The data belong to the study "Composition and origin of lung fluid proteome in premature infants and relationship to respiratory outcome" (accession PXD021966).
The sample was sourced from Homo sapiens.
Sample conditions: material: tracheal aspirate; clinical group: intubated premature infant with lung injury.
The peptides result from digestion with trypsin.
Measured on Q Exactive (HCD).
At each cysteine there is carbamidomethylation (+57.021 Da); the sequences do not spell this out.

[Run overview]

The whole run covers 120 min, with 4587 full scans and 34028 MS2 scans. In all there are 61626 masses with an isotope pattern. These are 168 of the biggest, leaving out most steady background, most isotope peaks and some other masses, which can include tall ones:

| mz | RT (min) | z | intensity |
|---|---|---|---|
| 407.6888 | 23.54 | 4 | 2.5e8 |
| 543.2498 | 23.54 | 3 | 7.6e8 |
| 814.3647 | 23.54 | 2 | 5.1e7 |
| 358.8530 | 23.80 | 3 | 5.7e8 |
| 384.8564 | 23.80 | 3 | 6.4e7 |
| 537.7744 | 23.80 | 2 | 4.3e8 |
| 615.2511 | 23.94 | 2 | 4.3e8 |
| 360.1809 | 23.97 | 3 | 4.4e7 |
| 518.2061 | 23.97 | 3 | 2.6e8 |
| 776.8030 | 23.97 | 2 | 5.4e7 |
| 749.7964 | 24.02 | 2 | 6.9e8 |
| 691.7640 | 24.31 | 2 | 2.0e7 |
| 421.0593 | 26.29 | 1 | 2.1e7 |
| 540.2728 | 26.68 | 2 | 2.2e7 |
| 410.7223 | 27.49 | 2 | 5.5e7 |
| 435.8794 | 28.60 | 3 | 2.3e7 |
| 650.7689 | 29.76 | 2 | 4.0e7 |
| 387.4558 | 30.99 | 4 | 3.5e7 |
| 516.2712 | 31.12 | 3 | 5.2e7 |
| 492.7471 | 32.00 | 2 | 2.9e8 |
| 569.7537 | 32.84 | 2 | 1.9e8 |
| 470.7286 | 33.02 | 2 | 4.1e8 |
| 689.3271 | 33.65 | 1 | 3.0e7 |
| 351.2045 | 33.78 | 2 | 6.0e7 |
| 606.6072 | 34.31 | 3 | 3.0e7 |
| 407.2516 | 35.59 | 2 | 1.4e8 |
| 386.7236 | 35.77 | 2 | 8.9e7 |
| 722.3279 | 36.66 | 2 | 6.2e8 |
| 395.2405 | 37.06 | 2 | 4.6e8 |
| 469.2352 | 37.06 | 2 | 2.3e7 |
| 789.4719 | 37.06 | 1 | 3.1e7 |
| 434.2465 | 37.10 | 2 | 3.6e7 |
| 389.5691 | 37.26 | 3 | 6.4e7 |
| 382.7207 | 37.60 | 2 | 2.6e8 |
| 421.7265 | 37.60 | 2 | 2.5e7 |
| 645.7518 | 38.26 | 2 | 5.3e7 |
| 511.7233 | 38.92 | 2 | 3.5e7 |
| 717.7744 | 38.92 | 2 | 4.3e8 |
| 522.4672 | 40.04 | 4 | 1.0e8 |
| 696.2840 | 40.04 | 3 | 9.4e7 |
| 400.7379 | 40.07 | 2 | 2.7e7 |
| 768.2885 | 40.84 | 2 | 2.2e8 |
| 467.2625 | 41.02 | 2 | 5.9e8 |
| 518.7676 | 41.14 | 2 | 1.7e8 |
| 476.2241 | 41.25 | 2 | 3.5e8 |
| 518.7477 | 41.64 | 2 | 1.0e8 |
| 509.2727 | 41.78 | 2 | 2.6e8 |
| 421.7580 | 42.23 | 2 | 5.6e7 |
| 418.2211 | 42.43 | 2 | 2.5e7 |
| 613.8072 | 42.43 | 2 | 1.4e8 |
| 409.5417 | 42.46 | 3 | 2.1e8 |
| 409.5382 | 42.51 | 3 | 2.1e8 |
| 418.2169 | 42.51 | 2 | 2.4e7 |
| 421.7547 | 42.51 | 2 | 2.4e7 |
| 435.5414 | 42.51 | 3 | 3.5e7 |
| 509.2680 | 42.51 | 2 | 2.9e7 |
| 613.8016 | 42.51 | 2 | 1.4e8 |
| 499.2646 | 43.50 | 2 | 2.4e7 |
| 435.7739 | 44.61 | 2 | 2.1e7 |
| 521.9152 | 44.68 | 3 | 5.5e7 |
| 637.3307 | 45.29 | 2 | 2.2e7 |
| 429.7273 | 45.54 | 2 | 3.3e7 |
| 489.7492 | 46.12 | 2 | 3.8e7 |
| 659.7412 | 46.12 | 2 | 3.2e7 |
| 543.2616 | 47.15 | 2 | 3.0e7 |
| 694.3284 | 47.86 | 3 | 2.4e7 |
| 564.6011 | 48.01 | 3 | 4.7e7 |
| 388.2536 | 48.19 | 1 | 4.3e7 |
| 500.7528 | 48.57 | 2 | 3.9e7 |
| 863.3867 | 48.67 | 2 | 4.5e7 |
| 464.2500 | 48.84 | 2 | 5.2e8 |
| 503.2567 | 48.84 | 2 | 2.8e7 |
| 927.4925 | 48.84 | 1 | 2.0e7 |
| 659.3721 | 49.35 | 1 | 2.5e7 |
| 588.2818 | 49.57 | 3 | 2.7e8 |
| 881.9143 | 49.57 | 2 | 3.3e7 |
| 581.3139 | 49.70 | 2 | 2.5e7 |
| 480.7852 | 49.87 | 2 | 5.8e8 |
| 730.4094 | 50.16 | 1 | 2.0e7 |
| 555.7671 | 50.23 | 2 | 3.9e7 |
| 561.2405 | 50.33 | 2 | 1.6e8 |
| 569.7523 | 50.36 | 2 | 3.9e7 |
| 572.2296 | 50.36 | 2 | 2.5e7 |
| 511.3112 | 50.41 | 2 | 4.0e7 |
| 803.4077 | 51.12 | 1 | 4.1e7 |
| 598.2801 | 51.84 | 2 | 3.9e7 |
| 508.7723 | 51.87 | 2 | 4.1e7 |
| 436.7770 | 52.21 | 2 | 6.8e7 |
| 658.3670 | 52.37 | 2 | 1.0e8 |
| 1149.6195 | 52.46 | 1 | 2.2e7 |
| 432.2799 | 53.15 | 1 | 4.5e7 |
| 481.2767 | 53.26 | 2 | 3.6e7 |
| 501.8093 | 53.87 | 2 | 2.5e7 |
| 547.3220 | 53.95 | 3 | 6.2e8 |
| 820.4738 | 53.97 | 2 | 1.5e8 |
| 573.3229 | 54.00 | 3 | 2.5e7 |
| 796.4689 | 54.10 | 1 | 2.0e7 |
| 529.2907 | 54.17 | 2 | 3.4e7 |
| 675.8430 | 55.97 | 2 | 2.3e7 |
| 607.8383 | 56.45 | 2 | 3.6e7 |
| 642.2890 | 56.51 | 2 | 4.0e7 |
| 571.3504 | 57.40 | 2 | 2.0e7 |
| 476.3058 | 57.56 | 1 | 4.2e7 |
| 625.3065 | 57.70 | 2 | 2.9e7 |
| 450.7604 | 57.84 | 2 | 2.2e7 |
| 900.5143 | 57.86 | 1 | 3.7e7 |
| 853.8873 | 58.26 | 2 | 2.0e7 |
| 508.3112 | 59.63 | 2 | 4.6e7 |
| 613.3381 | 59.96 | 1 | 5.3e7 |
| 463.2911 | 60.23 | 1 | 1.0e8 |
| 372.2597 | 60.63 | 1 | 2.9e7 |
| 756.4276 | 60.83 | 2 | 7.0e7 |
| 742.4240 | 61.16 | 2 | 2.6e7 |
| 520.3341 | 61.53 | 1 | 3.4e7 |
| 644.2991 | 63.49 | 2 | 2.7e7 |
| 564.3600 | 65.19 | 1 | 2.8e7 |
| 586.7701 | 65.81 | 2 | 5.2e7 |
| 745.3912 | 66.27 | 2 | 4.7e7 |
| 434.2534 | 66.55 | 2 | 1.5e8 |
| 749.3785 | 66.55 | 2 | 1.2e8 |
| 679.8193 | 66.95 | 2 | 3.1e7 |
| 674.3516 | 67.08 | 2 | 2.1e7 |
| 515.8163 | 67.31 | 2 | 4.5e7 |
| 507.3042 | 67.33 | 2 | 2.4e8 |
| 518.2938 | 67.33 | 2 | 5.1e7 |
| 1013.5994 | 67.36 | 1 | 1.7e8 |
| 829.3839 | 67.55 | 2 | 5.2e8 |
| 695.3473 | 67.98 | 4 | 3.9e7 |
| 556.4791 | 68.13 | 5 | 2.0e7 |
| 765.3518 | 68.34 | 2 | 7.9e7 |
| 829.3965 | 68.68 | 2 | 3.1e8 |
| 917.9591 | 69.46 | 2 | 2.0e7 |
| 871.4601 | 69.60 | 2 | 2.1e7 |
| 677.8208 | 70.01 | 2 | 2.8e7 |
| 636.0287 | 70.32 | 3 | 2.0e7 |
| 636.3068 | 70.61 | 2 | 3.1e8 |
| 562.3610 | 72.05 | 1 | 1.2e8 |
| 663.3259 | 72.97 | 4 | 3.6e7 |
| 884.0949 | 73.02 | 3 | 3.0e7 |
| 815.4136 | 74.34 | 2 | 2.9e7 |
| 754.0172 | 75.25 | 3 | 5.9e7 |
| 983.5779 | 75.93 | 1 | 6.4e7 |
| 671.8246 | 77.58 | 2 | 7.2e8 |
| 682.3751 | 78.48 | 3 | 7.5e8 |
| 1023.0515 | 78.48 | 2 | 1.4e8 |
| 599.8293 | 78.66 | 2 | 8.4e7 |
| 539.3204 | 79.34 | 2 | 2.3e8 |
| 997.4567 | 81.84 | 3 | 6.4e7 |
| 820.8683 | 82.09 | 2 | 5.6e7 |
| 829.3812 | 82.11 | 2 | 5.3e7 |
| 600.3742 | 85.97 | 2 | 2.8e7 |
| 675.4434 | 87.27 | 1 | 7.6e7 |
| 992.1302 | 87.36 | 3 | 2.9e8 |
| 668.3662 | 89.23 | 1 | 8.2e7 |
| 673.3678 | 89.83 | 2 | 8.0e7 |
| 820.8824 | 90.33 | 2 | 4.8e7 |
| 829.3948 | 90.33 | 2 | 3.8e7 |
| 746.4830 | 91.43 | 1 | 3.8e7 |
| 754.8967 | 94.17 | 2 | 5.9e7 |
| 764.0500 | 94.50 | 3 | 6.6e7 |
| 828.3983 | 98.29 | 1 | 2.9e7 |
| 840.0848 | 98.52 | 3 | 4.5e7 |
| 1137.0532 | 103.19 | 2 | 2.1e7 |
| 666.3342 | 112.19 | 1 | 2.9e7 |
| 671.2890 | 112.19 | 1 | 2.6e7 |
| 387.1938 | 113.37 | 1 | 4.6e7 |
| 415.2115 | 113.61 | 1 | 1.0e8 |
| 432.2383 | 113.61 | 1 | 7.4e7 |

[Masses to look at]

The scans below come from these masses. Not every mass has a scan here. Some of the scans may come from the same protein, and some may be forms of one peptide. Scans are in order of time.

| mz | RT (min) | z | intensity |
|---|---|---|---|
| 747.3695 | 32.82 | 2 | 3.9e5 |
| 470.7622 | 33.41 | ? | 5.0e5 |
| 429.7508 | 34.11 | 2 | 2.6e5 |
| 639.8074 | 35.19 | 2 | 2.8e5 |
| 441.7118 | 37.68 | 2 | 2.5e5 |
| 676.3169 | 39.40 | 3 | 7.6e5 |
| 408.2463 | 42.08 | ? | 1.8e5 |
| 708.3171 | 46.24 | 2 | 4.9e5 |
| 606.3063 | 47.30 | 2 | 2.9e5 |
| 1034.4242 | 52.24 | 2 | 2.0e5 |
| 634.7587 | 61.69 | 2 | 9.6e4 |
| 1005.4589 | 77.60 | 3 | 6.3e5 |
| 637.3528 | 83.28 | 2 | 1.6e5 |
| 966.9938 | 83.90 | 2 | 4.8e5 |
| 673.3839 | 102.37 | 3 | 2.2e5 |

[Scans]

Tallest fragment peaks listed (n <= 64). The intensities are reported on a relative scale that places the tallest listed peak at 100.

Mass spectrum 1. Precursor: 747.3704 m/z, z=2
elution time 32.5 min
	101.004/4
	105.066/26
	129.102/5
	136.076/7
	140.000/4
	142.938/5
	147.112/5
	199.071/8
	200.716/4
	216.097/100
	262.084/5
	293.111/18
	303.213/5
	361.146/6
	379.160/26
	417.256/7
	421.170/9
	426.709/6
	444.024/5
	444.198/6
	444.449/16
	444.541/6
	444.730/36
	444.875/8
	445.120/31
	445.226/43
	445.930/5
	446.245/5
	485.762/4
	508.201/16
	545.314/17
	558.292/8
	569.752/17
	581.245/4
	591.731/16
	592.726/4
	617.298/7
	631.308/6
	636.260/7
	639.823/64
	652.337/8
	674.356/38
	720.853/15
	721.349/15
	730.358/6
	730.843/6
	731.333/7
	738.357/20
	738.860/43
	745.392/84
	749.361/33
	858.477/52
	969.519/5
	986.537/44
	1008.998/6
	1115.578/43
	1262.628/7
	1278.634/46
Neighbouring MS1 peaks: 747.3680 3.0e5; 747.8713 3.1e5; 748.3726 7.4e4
Ions assigned:
y1	147.112
y2	303.213
y3	417.256
y4	545.314
y5	674.356
y6	745.392
y7	858.477
y8	986.537
y9	1115.578
y9²⁺	558.292
y10	1278.634
y10²⁺	639.823
b2	216.097
b3	379.160
b4	508.201
b5	636.260
y1-H2O	129.102
y10-NH3²⁺	631.308
b2-NH3	199.071
b3-H2O	361.146
b6-H2O	731.333
p-H2O²⁺	738.357
p-NH3²⁺	738.860
internal YE	293.111
internal QYE	421.170
Y immonium	136.076
Best match: SQYEQLAEQNRK - 99%

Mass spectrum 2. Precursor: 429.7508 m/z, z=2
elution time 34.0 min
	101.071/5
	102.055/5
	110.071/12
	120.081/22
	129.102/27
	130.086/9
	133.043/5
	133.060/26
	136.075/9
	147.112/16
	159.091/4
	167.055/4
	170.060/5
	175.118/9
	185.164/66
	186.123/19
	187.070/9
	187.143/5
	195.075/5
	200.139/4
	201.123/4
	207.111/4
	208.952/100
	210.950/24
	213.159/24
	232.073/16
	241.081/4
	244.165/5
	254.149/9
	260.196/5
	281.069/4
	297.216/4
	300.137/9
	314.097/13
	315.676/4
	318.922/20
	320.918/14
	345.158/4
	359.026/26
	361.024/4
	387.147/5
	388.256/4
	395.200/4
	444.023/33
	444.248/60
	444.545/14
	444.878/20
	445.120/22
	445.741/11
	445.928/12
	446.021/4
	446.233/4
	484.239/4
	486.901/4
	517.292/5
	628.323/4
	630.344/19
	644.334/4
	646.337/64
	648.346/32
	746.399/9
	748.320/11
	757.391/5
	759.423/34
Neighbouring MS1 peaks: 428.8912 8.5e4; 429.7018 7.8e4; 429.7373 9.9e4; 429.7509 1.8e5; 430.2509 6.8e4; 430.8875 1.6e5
Ions assigned:
y1	147.112
y2	260.196
y3	388.256
y4	517.292
y5	646.337
y6	759.423
b2	213.159
y1-H2O	129.102
y1-NH3	130.086
y5-H2O	628.323
a2	185.164
internal EEQ	387.147
Q immonium	101.071
E immonium	102.055
Best match: VLEEQLK - 99%

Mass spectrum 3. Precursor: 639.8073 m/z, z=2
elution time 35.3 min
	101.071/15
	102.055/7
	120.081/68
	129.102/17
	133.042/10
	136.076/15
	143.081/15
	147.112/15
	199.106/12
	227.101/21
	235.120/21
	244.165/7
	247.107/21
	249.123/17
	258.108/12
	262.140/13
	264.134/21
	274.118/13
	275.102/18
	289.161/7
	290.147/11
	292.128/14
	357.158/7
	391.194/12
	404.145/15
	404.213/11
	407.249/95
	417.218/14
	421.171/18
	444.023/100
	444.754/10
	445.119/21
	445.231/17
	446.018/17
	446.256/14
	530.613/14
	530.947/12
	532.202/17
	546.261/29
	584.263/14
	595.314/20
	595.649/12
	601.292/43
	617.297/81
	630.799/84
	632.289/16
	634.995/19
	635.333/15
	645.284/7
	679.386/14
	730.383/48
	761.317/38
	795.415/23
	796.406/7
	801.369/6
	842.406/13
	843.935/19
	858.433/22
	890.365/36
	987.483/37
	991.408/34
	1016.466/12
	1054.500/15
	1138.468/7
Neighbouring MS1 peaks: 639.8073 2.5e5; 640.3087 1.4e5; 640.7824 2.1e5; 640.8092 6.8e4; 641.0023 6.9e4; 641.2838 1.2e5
Ions assigned:
y2	289.161
y3	417.218
y4	546.261
y5	617.297
y6	730.383
y7	858.433
y8	987.483
b2	292.128
b3	421.171
b2-H2O	274.118
b2-NH3	275.102
b3-NH3	404.145
b4-NH3	532.202
b5-NH3	645.284
a1	101.071
a2	264.134
p-H2O²⁺	630.799
E immonium	102.055
Y immonium	136.076
Best match: QYEQLAEQNR - 99%

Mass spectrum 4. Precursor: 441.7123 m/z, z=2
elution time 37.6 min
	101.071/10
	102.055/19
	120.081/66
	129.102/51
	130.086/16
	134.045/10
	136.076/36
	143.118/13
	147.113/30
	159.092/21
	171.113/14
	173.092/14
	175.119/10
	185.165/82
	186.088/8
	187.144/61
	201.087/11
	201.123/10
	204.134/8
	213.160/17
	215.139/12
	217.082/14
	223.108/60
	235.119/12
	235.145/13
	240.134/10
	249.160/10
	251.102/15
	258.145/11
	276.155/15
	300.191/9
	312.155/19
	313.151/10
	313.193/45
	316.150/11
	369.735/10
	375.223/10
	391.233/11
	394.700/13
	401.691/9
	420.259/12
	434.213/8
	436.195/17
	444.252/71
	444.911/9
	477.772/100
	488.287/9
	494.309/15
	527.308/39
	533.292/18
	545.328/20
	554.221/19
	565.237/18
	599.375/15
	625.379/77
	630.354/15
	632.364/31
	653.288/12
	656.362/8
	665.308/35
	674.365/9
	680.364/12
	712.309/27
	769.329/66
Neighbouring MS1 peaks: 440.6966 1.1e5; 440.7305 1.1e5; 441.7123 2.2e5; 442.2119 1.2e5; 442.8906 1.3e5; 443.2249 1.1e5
Ions assigned:
y1	175.119
y3	436.195
y4	565.237
y5	712.309
y6	769.329
b2	171.113
a2	143.118
E immonium	102.055
F immonium	120.081
Best match: IGFETCR - 85%

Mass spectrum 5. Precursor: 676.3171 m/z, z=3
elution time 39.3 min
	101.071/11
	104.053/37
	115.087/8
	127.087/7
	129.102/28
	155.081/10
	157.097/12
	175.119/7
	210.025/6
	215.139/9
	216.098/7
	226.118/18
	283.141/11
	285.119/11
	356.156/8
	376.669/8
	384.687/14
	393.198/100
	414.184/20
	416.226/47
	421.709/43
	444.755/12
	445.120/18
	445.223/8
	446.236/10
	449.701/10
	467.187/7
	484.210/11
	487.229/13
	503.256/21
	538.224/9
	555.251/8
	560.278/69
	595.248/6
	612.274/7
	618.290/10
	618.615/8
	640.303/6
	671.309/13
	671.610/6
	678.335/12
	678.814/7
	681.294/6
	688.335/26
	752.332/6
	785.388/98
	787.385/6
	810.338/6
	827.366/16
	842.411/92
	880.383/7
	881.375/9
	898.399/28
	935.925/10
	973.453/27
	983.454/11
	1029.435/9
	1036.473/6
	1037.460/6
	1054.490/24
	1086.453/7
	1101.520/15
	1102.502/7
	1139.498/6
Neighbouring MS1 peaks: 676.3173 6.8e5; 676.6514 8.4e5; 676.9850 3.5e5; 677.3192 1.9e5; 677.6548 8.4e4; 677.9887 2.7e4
Ions assigned:
y1	175.119
y8	688.335
b3²⁺	157.097
b9	785.388
b9²⁺	393.198
y8-NH3	671.309
b6-NH3	555.251
b9-NH3²⁺	384.687
Best match: (ac)-AAKSDGAAASASPDPEGAAGGAR - 55%

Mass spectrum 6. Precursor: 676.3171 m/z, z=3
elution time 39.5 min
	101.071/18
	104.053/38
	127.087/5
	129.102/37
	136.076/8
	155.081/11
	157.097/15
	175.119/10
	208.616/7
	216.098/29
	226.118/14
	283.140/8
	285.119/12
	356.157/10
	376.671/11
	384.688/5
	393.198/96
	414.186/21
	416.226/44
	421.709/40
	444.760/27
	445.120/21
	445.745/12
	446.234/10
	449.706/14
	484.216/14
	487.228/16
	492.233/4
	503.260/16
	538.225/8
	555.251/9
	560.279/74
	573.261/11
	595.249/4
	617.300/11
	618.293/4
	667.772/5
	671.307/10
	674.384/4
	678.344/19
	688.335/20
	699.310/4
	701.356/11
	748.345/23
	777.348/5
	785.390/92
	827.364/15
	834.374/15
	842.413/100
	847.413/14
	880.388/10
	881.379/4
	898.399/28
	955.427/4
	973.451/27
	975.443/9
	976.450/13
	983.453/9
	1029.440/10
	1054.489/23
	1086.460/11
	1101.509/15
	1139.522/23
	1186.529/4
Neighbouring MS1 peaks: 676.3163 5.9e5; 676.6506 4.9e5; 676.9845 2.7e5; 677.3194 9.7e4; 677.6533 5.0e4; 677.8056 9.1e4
Ions assigned:
y1	175.119
y8	688.335
b3²⁺	157.097
b9	785.390
b9²⁺	393.198
b19²⁺	834.374
y8-NH3	671.307
y9-NH3²⁺	384.688
y18-NH3²⁺	748.345
b6-NH3	555.251
Best match: (ac)-AAKSDGAAASASPDPEGAAGGAR - 55%

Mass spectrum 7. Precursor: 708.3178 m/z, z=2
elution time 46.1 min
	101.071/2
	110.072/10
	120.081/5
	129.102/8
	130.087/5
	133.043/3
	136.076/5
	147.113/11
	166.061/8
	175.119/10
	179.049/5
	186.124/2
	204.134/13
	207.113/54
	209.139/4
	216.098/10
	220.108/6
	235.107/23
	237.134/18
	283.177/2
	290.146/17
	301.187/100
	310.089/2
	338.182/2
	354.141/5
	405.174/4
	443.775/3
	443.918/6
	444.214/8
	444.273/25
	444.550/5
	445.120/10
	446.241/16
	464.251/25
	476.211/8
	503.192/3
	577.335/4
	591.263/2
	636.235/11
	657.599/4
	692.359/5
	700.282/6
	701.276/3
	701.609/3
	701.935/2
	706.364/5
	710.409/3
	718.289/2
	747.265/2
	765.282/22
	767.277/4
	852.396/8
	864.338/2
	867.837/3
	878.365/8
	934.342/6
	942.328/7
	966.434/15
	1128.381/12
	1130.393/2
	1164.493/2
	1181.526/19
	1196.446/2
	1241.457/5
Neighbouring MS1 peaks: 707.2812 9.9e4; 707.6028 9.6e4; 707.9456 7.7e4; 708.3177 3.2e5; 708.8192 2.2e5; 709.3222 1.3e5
Ions assigned:
y1	147.113
y2	204.134
y3	301.187
y4	464.251
y5	577.335
y6	692.359
y7	852.396
y8	966.434
y10	1181.526
y10²⁺	591.263
b2	235.107
y1-H2O	129.102
y1-NH3	130.087
y2-H2O	186.124
y3-H2O	283.177
y4-H2O	446.241
y10-NH3	1164.493
a2	207.113
internal SQ	216.098
internal NCDI	503.192
Q immonium	101.071
F immonium	120.081
C(cam) immonium	133.043
Y immonium	136.076
Best match: SFSQNCDIYPGK - 99%

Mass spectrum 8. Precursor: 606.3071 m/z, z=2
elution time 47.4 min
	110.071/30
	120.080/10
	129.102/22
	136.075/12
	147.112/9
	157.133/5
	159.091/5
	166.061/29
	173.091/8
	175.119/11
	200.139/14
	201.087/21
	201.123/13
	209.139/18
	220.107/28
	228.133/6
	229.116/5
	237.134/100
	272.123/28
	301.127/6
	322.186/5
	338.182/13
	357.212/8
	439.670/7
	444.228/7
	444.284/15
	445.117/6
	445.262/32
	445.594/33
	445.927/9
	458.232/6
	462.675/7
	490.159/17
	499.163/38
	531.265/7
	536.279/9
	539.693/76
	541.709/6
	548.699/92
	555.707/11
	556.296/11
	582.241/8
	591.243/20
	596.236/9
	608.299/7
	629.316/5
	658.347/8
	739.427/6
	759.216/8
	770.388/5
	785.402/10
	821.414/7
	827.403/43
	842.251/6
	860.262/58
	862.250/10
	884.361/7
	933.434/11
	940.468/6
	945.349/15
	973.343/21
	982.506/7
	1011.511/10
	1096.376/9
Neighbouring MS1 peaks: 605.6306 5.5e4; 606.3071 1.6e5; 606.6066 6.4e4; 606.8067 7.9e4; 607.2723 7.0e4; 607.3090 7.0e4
Ions assigned:
y1	175.119
y4	536.279
y6	770.388
y7	827.403
b2	201.087
b3	272.123
a2	173.091
Y immonium	136.075
Best match: AEAIGYAYPTR - 90%

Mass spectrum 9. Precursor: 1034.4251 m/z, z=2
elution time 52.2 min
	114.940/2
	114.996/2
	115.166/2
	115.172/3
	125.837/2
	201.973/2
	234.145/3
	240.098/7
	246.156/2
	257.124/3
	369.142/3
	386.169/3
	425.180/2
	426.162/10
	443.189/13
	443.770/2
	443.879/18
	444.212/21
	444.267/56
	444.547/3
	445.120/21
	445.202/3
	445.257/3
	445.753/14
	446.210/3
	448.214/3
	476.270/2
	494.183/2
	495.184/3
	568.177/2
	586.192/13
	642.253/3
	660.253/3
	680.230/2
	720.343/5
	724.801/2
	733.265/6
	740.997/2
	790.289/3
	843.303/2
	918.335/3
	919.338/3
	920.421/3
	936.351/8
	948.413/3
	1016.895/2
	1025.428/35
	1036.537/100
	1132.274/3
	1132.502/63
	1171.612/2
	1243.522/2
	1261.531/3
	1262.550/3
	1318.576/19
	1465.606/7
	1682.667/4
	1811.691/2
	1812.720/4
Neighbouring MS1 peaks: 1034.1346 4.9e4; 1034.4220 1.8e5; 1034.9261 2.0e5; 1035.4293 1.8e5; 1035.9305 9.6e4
Ions assigned:
y2	234.145
y4	476.270
y6	720.343
y8	920.421
y10	1132.502
y11	1261.531
y12	1318.576
y13	1465.606
y15	1682.667
b2	257.124
b3	386.169
b4	443.189
b8	936.351
y11-H2O	1243.522
y13-NH3²⁺	724.801
b2-NH3	240.098
b3-NH3	369.142
b4-H2O	425.180
b4-NH3	426.162
b5-NH3	586.192
b6-NH3	733.265
b7-NH3	790.289
b8-H2O	918.335
b8-NH3	919.338
p-H2O²⁺	1025.428
Best match: QQEGCFGEPDAEDEELSK - 99%

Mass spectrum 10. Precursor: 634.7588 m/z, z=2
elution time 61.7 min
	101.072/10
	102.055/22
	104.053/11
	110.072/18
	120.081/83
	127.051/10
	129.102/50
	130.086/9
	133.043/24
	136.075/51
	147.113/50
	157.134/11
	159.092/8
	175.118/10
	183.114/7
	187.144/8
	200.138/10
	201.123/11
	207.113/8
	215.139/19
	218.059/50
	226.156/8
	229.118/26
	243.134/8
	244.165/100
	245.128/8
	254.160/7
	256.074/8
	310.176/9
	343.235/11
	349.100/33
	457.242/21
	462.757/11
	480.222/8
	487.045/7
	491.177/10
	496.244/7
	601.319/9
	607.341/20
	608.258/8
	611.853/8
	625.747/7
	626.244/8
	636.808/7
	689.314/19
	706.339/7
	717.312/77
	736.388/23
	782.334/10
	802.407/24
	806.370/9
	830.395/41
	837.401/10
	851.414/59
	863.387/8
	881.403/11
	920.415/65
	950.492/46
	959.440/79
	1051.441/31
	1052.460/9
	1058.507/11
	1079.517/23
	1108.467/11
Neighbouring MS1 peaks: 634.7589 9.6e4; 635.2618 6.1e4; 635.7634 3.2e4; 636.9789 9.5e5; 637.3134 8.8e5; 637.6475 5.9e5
Ions assigned:
y1	147.113
y2	310.176
y3	457.242
y6	806.370
y7	863.387
y8	920.415
y9	1051.441
y10	1108.467
b2	218.059
b3	349.100
y1-H2O	129.102
y1-NH3	130.086
a1	133.043
p-H2O²⁺	625.747
p-NH3²⁺	626.244
M immonium	104.053
F immonium	120.081
Y immonium	136.075
Best match: CGMGGFSDFYK - 99%

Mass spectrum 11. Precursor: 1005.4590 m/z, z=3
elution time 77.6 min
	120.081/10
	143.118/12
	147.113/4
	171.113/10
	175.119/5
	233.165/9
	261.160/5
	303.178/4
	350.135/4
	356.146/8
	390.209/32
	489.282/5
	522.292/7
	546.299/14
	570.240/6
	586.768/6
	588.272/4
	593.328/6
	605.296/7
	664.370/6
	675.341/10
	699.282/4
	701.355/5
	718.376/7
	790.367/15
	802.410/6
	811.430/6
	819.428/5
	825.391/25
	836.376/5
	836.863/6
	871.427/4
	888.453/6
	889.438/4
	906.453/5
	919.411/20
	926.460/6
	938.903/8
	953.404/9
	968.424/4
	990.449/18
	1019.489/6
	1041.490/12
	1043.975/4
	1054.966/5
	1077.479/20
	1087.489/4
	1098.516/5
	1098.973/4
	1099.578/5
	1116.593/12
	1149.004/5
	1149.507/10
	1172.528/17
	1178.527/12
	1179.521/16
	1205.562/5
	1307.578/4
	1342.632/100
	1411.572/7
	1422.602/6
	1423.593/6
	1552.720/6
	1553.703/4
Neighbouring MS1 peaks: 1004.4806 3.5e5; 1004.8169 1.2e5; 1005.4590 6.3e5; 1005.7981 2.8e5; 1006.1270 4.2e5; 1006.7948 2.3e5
Ions assigned:
y1	175.119
y2	303.178
y3	390.209
y4	489.282
y5	546.299
y6	675.341
y7	790.367
y8	919.411
y9	990.449
y10	1077.479
y11	1178.527
y12	1307.578
y13	1422.602
y19²⁺	1054.966
y21²⁺	1149.004
b5	605.296
b6	718.376
b7	819.428
b8	906.453
b10	1116.593
b5-NH3	588.272
b6-NH3	701.355
b8-H2O	888.453
b8-NH3	889.438
b10-NH3	1099.578
y21²⁺ M+1	1149.507
y11 M+1	1179.521
Best match: VLDNYLTSPLPEEVDETSAEDEGVSQR + a sodium ion in place of a proton (+21.982 Da) (site open) - 90%

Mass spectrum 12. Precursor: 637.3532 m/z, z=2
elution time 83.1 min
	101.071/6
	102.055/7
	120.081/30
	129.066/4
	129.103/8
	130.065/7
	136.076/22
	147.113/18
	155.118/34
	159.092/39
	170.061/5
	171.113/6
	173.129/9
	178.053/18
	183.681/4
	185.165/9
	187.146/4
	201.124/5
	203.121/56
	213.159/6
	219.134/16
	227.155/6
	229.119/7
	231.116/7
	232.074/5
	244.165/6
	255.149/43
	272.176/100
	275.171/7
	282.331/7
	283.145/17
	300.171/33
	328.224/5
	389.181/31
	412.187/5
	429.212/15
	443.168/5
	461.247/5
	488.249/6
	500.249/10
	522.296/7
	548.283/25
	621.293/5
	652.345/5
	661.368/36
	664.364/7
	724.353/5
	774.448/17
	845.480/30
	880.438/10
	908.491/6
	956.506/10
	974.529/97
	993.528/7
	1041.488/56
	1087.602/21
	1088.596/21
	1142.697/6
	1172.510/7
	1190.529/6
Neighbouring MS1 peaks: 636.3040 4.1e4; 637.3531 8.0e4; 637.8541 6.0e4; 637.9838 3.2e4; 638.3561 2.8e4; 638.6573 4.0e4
Ions assigned:
y1	147.113
y2	275.171
y3	461.247
y4	548.283
y5	661.368
y6	774.448
y7	845.480
y8	974.529
y9	1087.602
b2	300.171
b3	429.212
b4	500.249
y1-H2O	129.103
y8-H2O	956.506
a2	272.176
internal LS-CO	173.129
internal LS	201.124
Q immonium	101.071
E immonium	102.055
W immonium	159.092
y9 M+1	1088.596
Best match: WLEAILSWQK - 99%

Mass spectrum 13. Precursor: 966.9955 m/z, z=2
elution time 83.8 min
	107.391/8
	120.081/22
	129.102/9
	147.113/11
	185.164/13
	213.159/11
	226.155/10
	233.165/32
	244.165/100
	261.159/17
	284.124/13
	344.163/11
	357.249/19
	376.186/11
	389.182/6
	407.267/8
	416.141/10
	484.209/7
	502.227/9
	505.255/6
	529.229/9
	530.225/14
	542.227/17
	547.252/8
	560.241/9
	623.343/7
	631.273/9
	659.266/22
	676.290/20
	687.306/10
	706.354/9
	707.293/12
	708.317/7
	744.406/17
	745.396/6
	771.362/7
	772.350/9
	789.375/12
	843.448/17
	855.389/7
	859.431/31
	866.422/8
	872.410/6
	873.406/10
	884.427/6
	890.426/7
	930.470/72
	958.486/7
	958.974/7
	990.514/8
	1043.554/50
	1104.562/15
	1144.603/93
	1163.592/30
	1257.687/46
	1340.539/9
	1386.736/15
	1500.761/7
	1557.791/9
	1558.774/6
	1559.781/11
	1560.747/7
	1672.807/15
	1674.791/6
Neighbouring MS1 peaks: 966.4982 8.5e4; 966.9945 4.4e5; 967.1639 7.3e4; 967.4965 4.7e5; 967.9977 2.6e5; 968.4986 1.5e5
Ions assigned:
y1	147.113
y2	244.165
y3	357.249
y6	744.406
y7	859.431
y8	930.470
y9	1043.554
y10	1144.603
y11	1257.687
y12	1386.736
y13	1500.761
y14	1557.791
y15	1672.807
b2	261.159
b3	376.186
b5	547.252
b6	676.290
b7	789.375
b8	890.426
y1-H2O	129.102
y2-H2O	226.155
b5-NH3	530.225
b6-NH3	659.266
b7-H2O	771.362
b7-NH3	772.350
b8-H2O	872.410
b8-NH3	873.406
a2	233.165
p-NH3²⁺	958.486
internal DGNE	416.141
F immonium	120.081
Best match: FLDGNELTLADCNLLPK - 99%

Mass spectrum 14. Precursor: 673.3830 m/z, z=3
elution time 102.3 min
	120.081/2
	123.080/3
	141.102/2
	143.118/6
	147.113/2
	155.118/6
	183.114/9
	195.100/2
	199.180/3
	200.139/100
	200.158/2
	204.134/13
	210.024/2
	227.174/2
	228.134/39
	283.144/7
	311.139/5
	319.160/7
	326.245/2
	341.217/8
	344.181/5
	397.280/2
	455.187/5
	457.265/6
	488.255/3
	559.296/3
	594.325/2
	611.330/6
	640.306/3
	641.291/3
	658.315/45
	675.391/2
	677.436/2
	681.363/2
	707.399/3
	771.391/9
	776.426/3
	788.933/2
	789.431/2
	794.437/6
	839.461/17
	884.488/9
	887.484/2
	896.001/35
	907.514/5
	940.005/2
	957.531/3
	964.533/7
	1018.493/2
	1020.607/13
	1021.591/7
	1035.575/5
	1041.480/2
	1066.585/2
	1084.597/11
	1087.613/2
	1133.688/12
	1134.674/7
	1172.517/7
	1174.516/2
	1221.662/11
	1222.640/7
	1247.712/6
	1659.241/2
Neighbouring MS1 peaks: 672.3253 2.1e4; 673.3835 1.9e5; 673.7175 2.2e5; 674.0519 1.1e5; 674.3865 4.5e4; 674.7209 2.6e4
Ions assigned:
y1	147.113
y9	964.533
y10	1035.575
y11	1134.674
y12	1247.712
y16²⁺	839.461
y17²⁺	896.001
b2	228.134
b3	341.217
b7	771.391
b8	884.488
y17-NH3²⁺	887.484
a2	200.139
internal IL-CO	199.180
internal IL	227.174
internal ILV	326.245
F immonium	120.081
Best match: NILVSEDLVAKVSDFGLAK - 65%

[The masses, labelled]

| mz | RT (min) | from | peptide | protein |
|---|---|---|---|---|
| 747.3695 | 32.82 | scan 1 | SQYEQLAEQNRK | KRT10 (or a close relative), a contaminant |
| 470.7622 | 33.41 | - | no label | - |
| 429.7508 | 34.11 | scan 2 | VLEEQLK | C16orf89 (or a close relative) |
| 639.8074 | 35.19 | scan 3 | QYEQLAEQNR | KRT10 (or a close relative), a contaminant |
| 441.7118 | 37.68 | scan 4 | IGFETCR | CD44 |
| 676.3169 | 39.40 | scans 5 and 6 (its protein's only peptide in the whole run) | (ac)-AAKSDGAAASASPDPEGAAGGAR (uncertain) | XKR7, if the peptide is right (rests on one peptide) |
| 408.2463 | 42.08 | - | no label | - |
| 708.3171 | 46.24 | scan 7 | SFSQNCDIYPGK | KNG1 |
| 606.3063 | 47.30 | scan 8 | AEAIGYAYPTR | C16orf89 |
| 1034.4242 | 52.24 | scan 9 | QQEGCFGEPDAEDEELSK | C16orf89 |
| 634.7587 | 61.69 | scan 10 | CGMGGFSDFYK | C16orf89 |
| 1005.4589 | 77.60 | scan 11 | VLDNYLTSPLPEEVDETSAEDEGVSQR plus a sodium ion in place of a proton (+21.982 Da), site not determined | CLIC1 |
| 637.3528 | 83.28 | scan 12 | WLEAILSWQK | C16orf89 |
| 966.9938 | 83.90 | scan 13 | FLDGNELTLADCNLLPK | CLIC1 |
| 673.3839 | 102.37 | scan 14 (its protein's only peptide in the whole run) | NILVSEDLVAKVSDFGLAK (uncertain) | MATK, if the peptide is right (rests on one peptide) |

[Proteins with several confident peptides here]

- Scans 1 and 3: 2 peptides of Keratin, type I cytoskeletal 10 (KRT10, P13645), a common contaminant. These scans cover residues 323-334 of its 584 residues.
- Scans 2, 8, 9, 10 and 12: 5 peptides of UPF0764 protein C16orf89 (C16orf89, Q6UX73). These scans cover residues 67-73, 238-248, 258-268 and 271-298 of its 402 residues. 1 of the peptides could also come from a close relative.
- Scans 11 and 13: 2 peptides of Chloride intracellular channel protein 1 (CLIC1, O00299). These scans cover residues 139-165 and 167-183 of its 241 residues.